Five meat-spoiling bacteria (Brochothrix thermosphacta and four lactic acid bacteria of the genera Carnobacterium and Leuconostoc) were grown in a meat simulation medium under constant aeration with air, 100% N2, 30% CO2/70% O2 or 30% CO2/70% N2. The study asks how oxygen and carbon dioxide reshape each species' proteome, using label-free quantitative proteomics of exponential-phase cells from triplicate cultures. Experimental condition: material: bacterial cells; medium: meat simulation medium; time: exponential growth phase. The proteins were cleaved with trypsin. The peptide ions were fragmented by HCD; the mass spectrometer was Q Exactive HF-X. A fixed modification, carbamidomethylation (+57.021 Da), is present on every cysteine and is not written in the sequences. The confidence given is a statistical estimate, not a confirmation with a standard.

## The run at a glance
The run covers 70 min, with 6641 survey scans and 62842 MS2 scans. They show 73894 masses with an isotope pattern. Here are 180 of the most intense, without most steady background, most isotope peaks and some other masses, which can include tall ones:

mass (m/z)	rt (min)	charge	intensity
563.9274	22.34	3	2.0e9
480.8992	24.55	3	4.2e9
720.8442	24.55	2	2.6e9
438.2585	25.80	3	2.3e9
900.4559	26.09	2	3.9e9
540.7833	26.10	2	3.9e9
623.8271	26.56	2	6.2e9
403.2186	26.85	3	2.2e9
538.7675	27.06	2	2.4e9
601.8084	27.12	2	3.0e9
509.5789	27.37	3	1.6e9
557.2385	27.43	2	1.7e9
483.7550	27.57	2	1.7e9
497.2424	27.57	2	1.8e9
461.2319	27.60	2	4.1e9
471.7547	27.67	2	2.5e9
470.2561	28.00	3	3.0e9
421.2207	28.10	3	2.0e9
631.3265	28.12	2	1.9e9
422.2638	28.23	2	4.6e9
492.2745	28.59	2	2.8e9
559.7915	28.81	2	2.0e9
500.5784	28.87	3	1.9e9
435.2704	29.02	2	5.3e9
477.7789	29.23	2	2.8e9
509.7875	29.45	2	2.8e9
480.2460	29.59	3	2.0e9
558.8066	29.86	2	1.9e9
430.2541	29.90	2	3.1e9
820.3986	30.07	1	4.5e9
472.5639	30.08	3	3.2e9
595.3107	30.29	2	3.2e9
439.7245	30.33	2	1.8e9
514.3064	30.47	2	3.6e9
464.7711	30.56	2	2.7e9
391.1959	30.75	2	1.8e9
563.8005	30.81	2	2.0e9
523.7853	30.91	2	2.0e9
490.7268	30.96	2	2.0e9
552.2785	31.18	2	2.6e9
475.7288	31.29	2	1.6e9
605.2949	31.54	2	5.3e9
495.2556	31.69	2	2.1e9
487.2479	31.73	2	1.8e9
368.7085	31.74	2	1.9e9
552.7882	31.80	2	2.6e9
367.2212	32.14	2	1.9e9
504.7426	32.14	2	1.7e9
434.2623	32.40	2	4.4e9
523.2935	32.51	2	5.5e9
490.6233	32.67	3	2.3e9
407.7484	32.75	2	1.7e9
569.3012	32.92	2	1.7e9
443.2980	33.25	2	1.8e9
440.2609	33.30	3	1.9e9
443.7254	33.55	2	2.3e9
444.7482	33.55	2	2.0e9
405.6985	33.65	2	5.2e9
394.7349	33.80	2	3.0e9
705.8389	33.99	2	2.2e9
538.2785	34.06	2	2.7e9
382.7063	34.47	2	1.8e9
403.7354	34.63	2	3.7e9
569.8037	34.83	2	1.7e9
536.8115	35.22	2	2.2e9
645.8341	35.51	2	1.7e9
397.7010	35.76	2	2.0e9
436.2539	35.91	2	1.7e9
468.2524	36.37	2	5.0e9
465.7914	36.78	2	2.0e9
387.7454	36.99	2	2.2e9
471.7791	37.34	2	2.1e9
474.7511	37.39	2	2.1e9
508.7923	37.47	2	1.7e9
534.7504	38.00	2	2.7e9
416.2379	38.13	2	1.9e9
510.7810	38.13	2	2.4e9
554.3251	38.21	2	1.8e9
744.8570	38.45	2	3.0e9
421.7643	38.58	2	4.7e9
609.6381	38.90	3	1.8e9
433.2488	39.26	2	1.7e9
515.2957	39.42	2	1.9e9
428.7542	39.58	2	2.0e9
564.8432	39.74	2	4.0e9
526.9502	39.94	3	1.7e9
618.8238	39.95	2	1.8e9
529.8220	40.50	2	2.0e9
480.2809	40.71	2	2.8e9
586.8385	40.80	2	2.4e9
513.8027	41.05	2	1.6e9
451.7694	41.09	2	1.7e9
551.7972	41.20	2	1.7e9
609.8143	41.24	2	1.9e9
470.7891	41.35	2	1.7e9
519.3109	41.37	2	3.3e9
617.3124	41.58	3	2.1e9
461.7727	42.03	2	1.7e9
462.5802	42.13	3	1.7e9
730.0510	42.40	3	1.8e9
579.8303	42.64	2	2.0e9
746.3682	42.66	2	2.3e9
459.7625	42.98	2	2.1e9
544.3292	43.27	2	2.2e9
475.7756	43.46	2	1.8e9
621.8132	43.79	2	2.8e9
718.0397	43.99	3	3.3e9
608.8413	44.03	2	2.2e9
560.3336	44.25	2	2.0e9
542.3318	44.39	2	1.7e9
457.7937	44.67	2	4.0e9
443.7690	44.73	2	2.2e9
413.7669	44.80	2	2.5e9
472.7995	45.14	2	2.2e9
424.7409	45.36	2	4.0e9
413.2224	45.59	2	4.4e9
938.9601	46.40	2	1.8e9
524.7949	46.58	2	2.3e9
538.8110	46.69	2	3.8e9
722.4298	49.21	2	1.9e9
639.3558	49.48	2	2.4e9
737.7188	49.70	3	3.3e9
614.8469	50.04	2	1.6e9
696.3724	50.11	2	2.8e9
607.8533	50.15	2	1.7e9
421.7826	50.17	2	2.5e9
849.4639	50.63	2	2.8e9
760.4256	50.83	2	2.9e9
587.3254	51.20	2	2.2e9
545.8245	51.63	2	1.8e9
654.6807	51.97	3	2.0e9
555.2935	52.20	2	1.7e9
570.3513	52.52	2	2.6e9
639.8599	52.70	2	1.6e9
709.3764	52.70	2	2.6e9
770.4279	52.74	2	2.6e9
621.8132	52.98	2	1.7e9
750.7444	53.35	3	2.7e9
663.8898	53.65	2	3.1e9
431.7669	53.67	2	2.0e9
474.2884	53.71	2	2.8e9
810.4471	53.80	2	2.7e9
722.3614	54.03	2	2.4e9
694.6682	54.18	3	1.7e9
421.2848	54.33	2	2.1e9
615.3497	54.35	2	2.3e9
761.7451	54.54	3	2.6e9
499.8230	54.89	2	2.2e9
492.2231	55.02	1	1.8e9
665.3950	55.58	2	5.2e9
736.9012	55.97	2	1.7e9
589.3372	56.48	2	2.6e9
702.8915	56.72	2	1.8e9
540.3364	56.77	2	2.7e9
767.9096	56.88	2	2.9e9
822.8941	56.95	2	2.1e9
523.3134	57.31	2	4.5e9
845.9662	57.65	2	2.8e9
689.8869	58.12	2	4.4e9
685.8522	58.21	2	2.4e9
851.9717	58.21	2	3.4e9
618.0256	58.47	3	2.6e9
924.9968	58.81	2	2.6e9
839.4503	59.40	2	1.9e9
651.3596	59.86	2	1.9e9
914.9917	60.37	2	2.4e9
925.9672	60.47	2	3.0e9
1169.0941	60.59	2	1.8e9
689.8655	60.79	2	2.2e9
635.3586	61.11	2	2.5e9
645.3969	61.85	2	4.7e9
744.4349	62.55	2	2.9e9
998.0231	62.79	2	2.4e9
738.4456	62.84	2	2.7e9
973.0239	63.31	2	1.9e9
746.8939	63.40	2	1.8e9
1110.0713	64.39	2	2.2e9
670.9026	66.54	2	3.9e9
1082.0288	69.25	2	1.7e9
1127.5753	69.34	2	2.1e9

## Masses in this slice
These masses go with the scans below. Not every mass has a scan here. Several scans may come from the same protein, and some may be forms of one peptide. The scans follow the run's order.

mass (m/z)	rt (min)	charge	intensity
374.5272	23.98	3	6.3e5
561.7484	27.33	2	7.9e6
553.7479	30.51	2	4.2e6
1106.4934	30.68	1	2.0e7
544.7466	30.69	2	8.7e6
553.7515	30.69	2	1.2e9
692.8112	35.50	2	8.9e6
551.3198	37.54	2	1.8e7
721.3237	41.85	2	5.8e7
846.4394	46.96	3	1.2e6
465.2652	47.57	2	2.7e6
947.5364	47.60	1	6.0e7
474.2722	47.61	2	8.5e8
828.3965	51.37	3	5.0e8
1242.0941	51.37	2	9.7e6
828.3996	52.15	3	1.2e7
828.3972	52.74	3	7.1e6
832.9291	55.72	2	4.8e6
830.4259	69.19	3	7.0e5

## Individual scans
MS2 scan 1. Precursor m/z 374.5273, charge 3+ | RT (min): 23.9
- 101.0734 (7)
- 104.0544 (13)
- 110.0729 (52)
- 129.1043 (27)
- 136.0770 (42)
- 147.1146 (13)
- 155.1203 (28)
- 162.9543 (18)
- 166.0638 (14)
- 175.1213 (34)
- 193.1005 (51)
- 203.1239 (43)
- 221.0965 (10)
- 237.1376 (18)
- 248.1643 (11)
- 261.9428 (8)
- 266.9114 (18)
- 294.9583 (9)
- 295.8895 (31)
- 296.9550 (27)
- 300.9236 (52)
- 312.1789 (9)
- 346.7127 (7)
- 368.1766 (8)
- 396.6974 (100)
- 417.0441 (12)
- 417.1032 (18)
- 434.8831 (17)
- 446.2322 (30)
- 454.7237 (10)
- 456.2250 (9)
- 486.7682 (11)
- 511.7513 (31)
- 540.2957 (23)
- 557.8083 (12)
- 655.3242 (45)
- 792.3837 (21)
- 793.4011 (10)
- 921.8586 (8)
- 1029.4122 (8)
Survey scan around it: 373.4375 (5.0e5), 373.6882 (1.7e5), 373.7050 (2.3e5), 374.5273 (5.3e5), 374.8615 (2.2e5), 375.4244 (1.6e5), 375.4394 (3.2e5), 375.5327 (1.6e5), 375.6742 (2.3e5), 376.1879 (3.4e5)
Fragment ions: 175.1213: y1 +R, 312.1789: y2 +H, 540.2957: y4 +EV, 655.3242: y5 +D, 792.3837: y6 +H, 396.6974: y6^2, 446.2322: y7^2 +V, 511.7513: y8^2 +M, 203.1239: a2, 237.1376: VH internal, 368.1766: MVH internal, 104.0544: immonium M, 110.0729: immonium H
Match: VMVHDEVHR
ID confidence: confident, 99%
Close rivals: n/a
Source protein: Trigger factor (tig, A0AAW9JRS1)

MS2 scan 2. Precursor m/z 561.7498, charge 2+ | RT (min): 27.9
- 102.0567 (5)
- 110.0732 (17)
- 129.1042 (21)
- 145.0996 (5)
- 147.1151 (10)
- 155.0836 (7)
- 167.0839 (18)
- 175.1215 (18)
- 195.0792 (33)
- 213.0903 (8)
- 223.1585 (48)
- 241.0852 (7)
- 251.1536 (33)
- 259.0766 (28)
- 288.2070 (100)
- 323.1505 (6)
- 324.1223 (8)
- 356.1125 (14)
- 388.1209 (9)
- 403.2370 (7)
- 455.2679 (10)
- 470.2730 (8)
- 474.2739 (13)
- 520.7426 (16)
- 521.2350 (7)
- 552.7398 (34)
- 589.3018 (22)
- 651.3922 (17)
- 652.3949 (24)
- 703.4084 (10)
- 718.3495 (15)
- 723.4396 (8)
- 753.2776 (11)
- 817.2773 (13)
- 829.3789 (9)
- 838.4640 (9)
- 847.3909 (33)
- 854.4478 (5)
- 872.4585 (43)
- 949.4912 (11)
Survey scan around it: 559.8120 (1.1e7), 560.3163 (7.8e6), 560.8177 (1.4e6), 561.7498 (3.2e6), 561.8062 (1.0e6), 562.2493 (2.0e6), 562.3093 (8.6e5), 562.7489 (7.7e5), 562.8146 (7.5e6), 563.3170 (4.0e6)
Fragment ions: 175.1215: y1 +R, 288.2070: y2 +I, 403.2370: y3 +D, 474.2739: y4 +A, 589.3018: y5 +D, 718.3495: y6 +E, 847.3909: y7 +E, 829.3789: y7-18, 259.0766: b2-17, 388.1209: b3-17, 817.2773: b7-18, 552.7398: precursor-18^2, 102.0567: immonium E
Match: QM[Oxidation]EEDADIR
ID confidence: confident, 99%
Close rivals: n/a
Source protein: Trigger factor (tig, A0AAW9JRS1)

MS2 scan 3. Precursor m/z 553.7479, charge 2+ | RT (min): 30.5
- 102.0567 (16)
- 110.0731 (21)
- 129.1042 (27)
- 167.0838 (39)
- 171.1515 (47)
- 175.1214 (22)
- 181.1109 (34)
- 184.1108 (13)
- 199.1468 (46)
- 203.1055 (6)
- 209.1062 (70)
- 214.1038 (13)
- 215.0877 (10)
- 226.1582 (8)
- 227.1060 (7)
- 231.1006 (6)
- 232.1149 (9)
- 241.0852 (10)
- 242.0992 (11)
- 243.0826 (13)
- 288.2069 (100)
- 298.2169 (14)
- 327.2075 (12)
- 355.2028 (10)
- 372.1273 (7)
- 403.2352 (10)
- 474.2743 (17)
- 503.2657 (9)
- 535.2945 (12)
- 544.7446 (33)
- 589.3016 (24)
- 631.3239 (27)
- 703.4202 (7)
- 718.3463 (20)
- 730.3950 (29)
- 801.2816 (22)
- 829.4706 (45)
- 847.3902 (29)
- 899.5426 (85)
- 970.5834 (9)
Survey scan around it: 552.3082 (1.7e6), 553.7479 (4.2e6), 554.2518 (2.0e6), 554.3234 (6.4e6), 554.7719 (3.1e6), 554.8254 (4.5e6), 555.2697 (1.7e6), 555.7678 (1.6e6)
Relative to scan 2, the neutral mass is about 16.00 Da lighter. The peaks in common include scan 2's y1, y2, y3, y4, y5, y6 and y7.
Fragment ions: 175.1214: y1 +R, 288.2069: y2 +I, 403.2352: y3 +D, 474.2743: y4 +A, 589.3016: y5 +D, 718.3463: y6 +E, 847.3902: y7 +E, 242.0992: b2-18, 243.0826: b2-17, 372.1273: b3-17, 801.2816: b7-18, 232.1149: a2, 544.7446: precursor-18^2, 102.0567: immonium E
Match: QMEEDADIR
ID confidence: confident, 99%
Close rivals: n/a
Source protein: Trigger factor (tig, A0AAW9JRS1)

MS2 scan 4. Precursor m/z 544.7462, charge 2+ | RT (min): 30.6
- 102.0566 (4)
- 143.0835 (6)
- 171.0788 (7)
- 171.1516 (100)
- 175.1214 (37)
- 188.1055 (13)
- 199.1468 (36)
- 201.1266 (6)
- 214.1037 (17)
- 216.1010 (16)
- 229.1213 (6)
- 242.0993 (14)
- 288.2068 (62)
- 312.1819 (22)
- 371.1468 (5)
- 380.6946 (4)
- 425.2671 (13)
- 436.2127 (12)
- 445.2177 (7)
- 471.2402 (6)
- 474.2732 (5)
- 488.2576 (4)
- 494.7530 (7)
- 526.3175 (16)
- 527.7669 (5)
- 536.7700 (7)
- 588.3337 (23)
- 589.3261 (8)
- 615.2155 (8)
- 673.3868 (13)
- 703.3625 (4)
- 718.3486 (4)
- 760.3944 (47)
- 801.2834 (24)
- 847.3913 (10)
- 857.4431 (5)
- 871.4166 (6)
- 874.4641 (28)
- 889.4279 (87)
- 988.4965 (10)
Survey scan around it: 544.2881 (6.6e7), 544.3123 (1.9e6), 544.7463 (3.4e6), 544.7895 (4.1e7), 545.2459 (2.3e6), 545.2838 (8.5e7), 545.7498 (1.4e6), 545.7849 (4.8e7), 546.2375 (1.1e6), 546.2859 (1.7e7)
Fragment ions: 175.1214: y1 +R, 288.2068: y2 +I, 474.2732: y4 +AD, 718.3486: y6 +ED, 371.1468: b3 +QME[Dehydrated], 615.2155: b5 +ED, 801.2834: b7 +AD, 242.0993: b2-18, 102.0566: immonium E
Match: QME[Dehydrated]EDADIR
ID confidence: tentative, 40%
Close rivals: n/a
Source protein: Trigger factor (tig, A0AAW9JRS1), if the peptide is right

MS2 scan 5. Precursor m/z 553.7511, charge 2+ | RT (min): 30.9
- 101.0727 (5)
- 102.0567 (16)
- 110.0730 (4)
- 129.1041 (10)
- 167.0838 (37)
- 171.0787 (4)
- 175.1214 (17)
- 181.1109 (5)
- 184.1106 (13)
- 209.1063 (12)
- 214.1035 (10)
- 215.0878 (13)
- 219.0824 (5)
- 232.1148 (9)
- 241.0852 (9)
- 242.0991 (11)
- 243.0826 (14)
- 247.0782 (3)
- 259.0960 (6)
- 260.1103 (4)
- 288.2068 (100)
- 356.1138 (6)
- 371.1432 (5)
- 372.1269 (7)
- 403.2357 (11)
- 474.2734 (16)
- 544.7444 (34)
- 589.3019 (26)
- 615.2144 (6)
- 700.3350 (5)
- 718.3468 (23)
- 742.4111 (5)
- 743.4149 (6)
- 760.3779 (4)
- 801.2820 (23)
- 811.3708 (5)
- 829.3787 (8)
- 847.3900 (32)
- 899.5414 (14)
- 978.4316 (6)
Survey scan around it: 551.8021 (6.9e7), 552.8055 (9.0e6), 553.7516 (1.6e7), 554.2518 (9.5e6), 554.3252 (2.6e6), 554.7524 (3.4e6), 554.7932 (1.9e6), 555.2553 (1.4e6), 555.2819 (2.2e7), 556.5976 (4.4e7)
Same precursor as scan 3 and at about the same time. Shared peaks include that scan's y1, y2, y3, y4, y5, y6 and y7.
Fragment ions: 175.1214: y1 +R, 288.2068: y2 +I, 403.2357: y3 +D, 474.2734: y4 +A, 589.3019: y5 +D, 718.3468: y6 +E, 847.3900: y7 +E, 978.4316: y8 +M, 260.1103: b2 +QM, 700.3350: y6-18, 829.3787: y7-18, 242.0991: b2-18, 243.0826: b2-17, 371.1432: b3-18, 372.1269: b3-17, 615.2144: b5-18, 801.2820: b7-18, 101.0727: a1, 232.1148: a2, 544.7444: precursor-18^2, 241.0852: EE-18 internal, 259.0960: EE internal, 102.0567: immonium E
Match: QMEEDADIR
ID confidence: confident, 99%
Close rivals: n/a
Source protein: Trigger factor (tig, A0AAW9JRS1)

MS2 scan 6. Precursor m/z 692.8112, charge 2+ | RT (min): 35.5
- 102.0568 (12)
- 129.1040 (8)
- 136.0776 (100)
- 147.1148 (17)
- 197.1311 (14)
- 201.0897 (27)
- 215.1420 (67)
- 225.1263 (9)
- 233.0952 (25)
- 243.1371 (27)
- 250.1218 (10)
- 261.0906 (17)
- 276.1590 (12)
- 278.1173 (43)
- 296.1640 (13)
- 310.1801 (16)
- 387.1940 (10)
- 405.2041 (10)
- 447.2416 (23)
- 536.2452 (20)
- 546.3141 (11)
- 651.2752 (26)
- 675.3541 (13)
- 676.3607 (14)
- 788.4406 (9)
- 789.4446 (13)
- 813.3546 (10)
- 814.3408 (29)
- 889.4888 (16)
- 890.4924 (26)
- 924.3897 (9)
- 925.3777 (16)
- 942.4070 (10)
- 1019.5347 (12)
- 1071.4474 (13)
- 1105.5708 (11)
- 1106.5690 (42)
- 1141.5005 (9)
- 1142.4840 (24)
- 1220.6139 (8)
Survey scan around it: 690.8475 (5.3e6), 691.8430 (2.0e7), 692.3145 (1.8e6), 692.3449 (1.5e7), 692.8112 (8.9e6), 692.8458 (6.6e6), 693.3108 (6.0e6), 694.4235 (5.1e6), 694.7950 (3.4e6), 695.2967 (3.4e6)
Fragment ions: 147.1148: y1 +K, 276.1590: y2 +E, 405.2041: y3 +E, 536.2452: y4 +M, 651.2752: y5 +N[Deamidated], 814.3408: y6 +Y, 942.4070: y7 +Q, 1071.4474: y8 +E, 1142.4840: y9 +A, 243.1371: b2 +EL, 129.1040: y1-18, 387.1940: y3-18, 924.3897: y7-18, 925.3777: y7-17, 225.1263: b2-18, 296.1640: b3-18, 102.0568: a1, 215.1420: a2, 201.0897: AE internal, 136.0776: immonium Y
Match: ELAEQYN[Deamidated]MEEK
ID confidence: confident, 99%
Close rivals: n/a
Source protein: Trigger factor (tig, A0AAW9JRS1)

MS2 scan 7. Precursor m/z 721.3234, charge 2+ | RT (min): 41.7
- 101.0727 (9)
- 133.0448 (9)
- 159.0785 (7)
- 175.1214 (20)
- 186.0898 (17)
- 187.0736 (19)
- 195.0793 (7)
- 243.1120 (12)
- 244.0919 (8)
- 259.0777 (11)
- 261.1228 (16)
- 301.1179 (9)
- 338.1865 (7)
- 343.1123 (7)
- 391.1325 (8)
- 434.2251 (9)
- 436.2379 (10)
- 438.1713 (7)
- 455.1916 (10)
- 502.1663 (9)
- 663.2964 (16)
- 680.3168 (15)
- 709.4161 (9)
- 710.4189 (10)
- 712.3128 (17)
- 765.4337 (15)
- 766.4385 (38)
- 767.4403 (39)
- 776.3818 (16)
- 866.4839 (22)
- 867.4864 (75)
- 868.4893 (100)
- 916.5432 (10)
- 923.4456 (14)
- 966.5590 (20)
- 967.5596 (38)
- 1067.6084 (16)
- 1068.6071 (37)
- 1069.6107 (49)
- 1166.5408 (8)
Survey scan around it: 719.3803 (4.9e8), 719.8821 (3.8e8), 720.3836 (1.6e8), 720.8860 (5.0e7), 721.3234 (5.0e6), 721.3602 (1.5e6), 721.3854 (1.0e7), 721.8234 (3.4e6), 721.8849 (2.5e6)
Fragment ions: 175.1214: y1 +R, 434.2251: y3 +MQ, 663.2964: y5 +ND, 776.3818: y6 +L, 923.4456: y7 +F, 1166.5408: y9 +DQ, 391.1325: b3 +QM[Oxidation]D, 259.0777: b2-17, 455.1916: b4-64, 502.1663: b4-17, 101.0727: a1, 712.3128: precursor-18^2
Match: QM[Oxidation]DQFLNDMQR
ID confidence: confident, 99%
Close rivals: n/a
Source protein: Trigger factor (tig, A0AAW9JRS1)

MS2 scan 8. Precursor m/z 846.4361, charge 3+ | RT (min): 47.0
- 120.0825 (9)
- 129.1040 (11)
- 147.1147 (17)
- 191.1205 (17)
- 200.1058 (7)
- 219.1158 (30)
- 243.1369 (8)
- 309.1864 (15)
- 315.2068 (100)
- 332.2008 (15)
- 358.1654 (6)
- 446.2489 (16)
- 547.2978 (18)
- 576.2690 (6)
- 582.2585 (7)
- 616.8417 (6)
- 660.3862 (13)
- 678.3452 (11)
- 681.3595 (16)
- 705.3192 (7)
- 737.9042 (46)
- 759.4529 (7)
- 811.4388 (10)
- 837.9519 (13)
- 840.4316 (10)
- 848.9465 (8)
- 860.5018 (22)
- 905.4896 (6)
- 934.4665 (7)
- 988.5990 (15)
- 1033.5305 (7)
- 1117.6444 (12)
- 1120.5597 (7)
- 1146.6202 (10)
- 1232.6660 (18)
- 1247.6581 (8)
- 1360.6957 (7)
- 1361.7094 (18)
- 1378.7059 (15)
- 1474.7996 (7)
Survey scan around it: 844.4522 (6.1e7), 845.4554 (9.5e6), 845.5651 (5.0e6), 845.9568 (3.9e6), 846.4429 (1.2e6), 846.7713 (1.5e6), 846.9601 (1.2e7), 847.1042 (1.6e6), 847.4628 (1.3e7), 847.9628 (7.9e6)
Fragment ions: 678.3452: y11^2, 848.9465: y14^2 +VEL, 905.4896: y15^2 +I, 200.1058: b2 +QA, 582.2585: b6-17, 840.4316: precursor-18^3
Match: QAVDNAEIVELPHVMVHDEVHR
ID confidence: tentative, 60%
Close rivals: n/a
Source protein: Trigger factor (tig, A0AAW9JRS1), if the peptide is right

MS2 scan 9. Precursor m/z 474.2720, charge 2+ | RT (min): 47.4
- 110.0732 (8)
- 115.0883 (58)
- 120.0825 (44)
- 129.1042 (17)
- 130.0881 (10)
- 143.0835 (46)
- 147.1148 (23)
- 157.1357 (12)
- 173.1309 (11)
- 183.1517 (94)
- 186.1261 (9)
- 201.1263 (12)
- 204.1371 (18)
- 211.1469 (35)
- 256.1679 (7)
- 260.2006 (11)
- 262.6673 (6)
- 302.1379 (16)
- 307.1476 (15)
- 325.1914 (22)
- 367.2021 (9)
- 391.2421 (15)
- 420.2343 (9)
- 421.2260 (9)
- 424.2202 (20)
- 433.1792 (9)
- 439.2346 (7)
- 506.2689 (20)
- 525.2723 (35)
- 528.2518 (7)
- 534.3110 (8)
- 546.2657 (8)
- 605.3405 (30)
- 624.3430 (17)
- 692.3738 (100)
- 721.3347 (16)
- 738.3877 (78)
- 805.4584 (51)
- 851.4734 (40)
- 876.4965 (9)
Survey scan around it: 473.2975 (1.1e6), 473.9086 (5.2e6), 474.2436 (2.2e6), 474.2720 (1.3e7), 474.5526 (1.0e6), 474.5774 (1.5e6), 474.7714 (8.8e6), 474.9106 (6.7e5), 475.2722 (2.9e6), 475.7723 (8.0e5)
Fragment ions: 147.1148: y1 +K, 260.2006: y2 +L, 391.2421: y3 +M, 506.2689: y4 +D, 605.3405: y5 +V, 692.3738: y6 +S, 805.4584: y7 +L, 876.4965: y8 +A, 143.0835: b2 +AA, 256.1679: b3 +L, 129.1042: y1-18, 130.0881: y1-17, 325.1914: b4-18, 115.0883: a2, 173.1309: LS-28 internal, 201.1263: LS internal, 302.1379: SVD internal, 433.1792: SVDM internal
Match: AALSVDMLK
ID confidence: confident, 99%
Close rivals: n/a
Source protein: Trigger factor (tig, A0AAW9JRS1)

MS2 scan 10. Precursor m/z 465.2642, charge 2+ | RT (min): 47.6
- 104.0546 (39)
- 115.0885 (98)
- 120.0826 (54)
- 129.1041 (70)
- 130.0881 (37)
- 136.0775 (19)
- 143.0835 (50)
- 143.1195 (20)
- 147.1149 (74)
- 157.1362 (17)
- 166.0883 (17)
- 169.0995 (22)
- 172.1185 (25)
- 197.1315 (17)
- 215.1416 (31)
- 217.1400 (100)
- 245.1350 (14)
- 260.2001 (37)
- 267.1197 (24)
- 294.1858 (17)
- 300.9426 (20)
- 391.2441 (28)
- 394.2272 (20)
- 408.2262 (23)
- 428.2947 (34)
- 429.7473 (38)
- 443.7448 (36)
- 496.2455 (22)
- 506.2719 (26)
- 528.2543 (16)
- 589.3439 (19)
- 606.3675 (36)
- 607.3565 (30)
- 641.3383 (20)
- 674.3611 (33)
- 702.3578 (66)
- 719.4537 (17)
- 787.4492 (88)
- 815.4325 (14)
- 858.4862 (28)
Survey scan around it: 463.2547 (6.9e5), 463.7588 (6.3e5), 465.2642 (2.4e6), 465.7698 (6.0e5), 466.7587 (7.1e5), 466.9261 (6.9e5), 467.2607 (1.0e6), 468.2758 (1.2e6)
Compared with scan 9, this peptide measures about 18.02 Da lighter. Shared peaks include that scan's b2, y1, y2, y3 and y4. Shifted by that mass: that scan's y6 to 674.3611, y7 to 787.4492, y8 to 858.4862.
Fragment ions: 147.1149: y1 +K, 260.2001: y2 +L, 391.2441: y3 +M, 506.2719: y4 +D, 674.3611: y6 +S[Dehydrated]V, 787.4492: y7 +L, 394.2272: y7^2, 858.4862: y8 +A, 429.7473: y8^2, 143.0835: b2 +AA, 129.1041: y1-18, 130.0881: y1-17, 115.0885: a2, 169.0995: S[Dehydrated]V internal, 217.1400: ML-28 internal, 245.1350: ML internal, 104.0546: immonium M
Match: AALS[Dehydrated]VDMLK
ID confidence: fairly confident, 85%
Close rivals: n/a
Source protein: Trigger factor (tig, A0AAW9JRS1)

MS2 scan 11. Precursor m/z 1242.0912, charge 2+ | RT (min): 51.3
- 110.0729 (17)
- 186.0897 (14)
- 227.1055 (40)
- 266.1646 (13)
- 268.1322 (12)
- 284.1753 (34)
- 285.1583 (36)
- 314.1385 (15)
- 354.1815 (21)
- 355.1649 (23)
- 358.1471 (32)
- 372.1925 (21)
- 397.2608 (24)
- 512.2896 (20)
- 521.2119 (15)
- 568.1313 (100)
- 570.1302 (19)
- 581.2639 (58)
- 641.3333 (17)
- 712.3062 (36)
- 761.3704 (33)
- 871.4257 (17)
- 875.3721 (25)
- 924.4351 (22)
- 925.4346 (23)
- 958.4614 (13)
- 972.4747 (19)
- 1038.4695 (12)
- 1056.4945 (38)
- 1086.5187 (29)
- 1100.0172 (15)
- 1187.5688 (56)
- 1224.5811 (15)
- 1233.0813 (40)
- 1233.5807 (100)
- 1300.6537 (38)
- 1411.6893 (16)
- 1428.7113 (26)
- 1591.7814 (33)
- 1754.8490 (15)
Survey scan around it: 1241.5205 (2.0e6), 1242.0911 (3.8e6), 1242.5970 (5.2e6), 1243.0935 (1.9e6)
Fragment ions: 284.1753: y2 +HK, 397.2608: y3 +L, 512.2896: y4 +D, 641.3333: y5 +E, 871.4257: y7 +TE, 972.4747: y8 +T, 1086.5187: y9 +N, 1187.5688: y10 +T, 1300.6537: y11 +L, 1428.7113: y12 +Q, 1591.7814: y13 +Y, 1754.8490: y14 +Y, 1056.4945: y17^2 +PEM, 1100.0172: y18^2 +S, 186.0897: b2 +QG, 285.1583: b3 +V, 372.1925: b4 +S, 266.1646: y2-18, 1411.6893: y12-17, 268.1322: b3-17, 354.1815: b4-18, 355.1649: b4-17, 581.2639: b6-17, 712.3062: b7-17, 875.3721: b8-17, 1233.0813: precursor-18^2, 1233.5807: precursor-17^2, 227.1055: PE internal, 314.1385: SPE internal, 358.1471: PEM internal, 521.2119: PEMY internal, 110.0729: immonium H
Match: QGVSPEMYYQLTNTTEEDLHK
ID confidence: confident, 99%
Close rivals: n/a
Source protein: Trigger factor (tig, A0AAW9JRS1)

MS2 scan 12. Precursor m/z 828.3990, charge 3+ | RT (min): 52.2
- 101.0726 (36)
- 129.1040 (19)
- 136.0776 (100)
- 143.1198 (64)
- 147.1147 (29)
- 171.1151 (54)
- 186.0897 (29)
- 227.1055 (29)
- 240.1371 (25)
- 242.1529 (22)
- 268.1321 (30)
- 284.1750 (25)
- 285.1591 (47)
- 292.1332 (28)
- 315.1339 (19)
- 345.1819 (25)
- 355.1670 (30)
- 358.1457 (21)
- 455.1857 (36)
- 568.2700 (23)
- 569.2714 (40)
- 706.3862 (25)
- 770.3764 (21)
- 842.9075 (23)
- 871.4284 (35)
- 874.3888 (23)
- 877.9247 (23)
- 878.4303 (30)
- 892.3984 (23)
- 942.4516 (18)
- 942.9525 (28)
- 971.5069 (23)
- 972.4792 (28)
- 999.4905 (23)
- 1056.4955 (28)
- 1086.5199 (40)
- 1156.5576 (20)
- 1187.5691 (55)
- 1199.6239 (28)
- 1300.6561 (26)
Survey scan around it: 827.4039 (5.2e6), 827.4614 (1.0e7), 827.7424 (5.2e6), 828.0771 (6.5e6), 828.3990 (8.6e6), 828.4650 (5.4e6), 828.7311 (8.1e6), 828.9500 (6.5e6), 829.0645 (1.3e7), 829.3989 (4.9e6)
Same neutral mass as scan 11, at another charge. The peaks in common include scan 11's b3, y2, y7, y8, y9, y10, y11 and y17^2.
Fragment ions: 147.1147: y1 +K, 284.1750: y2 +H, 770.3764: y6, 871.4284: y7 +T, 972.4792: y8 +T, 1086.5199: y9 +N, 1187.5691: y10 +T, 1300.6561: y11 +L, 877.9247: y14^2 +YYQ, 1056.4955: y17^2 +PEM, 186.0897: b2 +QG, 285.1591: b3 +V, 892.3984: b8, 129.1040: y1-18, 268.1321: b3-17, 355.1670: b4-17, 874.3888: b8-18, 101.0726: a1, 227.1055: PE internal, 242.1529: QL internal, 292.1332: YQ internal, 358.1457: PEM internal, 136.0776: immonium Y, 878.4303: y14^2 isotope
Match: QGVSPEMYYQLTNTTEEDLHK
ID confidence: confident, 99%
Close rivals: n/a
Source protein: Trigger factor (tig, A0AAW9JRS1)

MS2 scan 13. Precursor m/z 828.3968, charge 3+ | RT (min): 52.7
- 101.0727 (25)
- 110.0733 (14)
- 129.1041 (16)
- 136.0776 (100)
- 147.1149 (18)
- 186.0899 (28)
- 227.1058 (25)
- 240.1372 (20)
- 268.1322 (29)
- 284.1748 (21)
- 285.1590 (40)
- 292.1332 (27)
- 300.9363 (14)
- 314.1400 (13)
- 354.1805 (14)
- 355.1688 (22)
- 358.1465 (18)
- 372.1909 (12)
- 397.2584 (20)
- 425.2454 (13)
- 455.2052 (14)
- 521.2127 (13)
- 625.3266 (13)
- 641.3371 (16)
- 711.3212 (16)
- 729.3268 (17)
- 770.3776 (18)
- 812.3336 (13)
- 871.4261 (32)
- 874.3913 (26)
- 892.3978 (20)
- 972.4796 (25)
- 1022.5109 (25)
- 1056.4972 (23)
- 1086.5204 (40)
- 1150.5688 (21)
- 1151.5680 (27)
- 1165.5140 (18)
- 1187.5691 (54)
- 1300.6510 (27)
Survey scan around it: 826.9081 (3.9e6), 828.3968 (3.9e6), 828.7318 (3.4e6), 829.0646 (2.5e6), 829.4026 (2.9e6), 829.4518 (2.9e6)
Same neutral mass as scan 11, in a different charge state. The peaks in common include scan 11's y3, y5, y7, y8, y9, y10, y11 and y17^2.
Fragment ions: 147.1149: y1 +K, 284.1748: y2 +H, 397.2584: y3 +L, 641.3371: y5 +ED, 770.3776: y6 +E, 871.4261: y7 +T, 972.4796: y8 +T, 1086.5204: y9 +N, 1187.5691: y10 +T, 1300.6510: y11 +L, 1056.4972: y17^2, 186.0899: b2 +QG, 285.1590: b3 +V, 372.1909: b4 +S, 729.3268: b7 +PEM, 892.3978: b8 +Y, 129.1041: y1-18, 268.1322: b3-17, 354.1805: b4-18, 355.1688: b4-17, 711.3212: b7-18, 874.3913: b8-18, 1165.5140: b10-18, 101.0727: a1, 227.1058: PE internal, 292.1332: YQ internal, 314.1400: SPE internal, 358.1465: PEM internal, 521.2127: PEMY internal, 812.3336: PEMYYQ internal, 110.0733: immonium H, 136.0776: immonium Y
Match: QGVSPEMYYQLTNTTEEDLHK
ID confidence: confident, 99%
Close rivals: n/a
Source protein: Trigger factor (tig, A0AAW9JRS1)

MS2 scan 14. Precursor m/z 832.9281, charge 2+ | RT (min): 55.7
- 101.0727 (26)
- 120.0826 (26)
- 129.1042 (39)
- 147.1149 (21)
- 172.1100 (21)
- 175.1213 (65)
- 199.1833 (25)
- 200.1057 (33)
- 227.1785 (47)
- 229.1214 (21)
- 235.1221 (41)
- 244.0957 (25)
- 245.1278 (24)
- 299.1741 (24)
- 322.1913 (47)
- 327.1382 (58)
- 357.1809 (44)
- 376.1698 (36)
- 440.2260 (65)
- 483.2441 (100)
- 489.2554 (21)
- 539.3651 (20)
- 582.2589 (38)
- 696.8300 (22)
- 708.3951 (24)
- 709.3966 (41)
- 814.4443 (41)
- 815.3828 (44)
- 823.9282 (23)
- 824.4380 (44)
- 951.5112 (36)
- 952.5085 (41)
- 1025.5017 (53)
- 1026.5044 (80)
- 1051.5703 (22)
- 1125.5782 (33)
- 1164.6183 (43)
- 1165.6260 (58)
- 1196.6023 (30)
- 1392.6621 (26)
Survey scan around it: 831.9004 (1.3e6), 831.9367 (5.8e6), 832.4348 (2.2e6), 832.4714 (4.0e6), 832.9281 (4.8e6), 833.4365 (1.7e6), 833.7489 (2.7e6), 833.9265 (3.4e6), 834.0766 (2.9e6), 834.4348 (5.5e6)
Fragment ions: 483.2441: y4, 824.4380: y7 +VEL, 200.1057: b2 +QA, 299.1741: b3 +V, 582.2589: b6-17, 101.0727: a1, 172.1100: a2, 823.9282: precursor-18^2
Match: QAVDNAEIVELPHVM
ID confidence: tentative, 40%
Close rivals: n/a
Source protein: Trigger factor (tig, A0AAW9JRS1), if the peptide is right

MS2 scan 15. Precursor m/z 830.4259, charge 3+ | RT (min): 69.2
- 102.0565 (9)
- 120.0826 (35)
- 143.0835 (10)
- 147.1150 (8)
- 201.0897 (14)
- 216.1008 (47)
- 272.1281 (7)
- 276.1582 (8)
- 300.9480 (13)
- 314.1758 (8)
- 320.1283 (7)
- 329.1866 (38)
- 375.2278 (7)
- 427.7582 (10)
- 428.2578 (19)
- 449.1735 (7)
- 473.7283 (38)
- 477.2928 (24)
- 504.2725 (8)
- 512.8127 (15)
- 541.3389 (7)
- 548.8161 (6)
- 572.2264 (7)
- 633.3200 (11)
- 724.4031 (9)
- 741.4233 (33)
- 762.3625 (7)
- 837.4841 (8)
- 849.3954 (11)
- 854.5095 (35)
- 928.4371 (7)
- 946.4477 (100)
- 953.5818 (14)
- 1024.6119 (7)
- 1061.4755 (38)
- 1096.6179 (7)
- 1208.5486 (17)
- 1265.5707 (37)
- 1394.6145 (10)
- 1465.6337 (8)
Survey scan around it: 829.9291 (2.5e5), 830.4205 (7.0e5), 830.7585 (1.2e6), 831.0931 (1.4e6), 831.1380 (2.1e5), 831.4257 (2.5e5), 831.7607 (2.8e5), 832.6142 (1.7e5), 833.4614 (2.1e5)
Fragment ions: 147.1150: y1 +K, 276.1582: y2 +E, 375.2278: y3 +V, 504.2725: y4 +E, 633.3200: y5 +E, 762.3625: y6 +E, 849.3954: y7 +S, 946.4477: y8 +P, 473.7283: y8^2, 1061.4755: y9 +D, 1208.5486: y10 +F, 1265.5707: y11 +G, 1394.6145: y12 +E, 216.1008: b2 +TN, 329.1866: b3 +L, 428.2578: b4 +V, 541.3389: b5 +L, 741.4233: b7 +EA, 854.5095: b8 +I, 953.5818: b9 +V, 1024.6119: b10 +A, 928.4371: y8-18, 724.4031: b7-17, 837.4841: b8-17, 143.0835: AA internal, 201.0897: EA internal, 272.1281: AAE internal, 314.1758: LEA internal, 320.1283: GFD internal, 449.1735: EGFD internal, 572.2264: PSEEE internal, 102.0565: immonium E, 120.0826: immonium F
Match: TNLVLEAIVAAEGFDPSEEEVEK
ID confidence: confident, 99%
Close rivals: n/a
Source protein: Trigger factor (tig, A0AAW9JRS1)

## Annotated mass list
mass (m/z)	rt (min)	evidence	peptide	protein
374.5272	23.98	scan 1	VMVHDEVHR	tig
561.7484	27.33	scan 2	QM[Oxidation]EEDADIR	tig
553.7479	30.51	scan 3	QMEEDADIR	tig
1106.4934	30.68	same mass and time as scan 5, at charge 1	QMEEDADIR	tig
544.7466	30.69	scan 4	QME[Dehydrated]EDADIR (only a guess)	tig, if the peptide is right
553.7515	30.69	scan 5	QMEEDADIR	tig
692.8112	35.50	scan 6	ELAEQYN[Deamidated]MEEK	tig
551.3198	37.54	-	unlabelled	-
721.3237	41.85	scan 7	QM[Oxidation]DQFLNDMQR	tig
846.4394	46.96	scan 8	QAVDNAEIVELPHVMVHDEVHR (uncertain)	tig, if the peptide is right
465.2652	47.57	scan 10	AALS[Dehydrated]VDMLK	tig
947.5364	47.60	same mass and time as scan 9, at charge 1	AALSVDMLK	tig
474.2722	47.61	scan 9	AALSVDMLK	tig
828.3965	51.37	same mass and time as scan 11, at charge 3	QGVSPEMYYQLTNTTEEDLHK	tig
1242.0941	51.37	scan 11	QGVSPEMYYQLTNTTEEDLHK	tig
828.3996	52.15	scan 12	QGVSPEMYYQLTNTTEEDLHK	tig
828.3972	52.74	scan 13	QGVSPEMYYQLTNTTEEDLHK	tig
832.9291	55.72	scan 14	QAVDNAEIVELPHVM (only a guess)	tig, if the peptide is right
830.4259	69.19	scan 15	TNLVLEAIVAAEGFDPSEEEVEK	tig

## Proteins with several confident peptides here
- Scans 1, 2, 3, 5, 6, 7, 9, 10, 11, 12, 13 and 15: 7 peptides of Trigger factor (tig, A0AAW9JRS1). These scans cover residues 307-356, 359-381, 385-395 and 399-407 of its 426 residues. Scans 4, 8 and 14 may belong here too.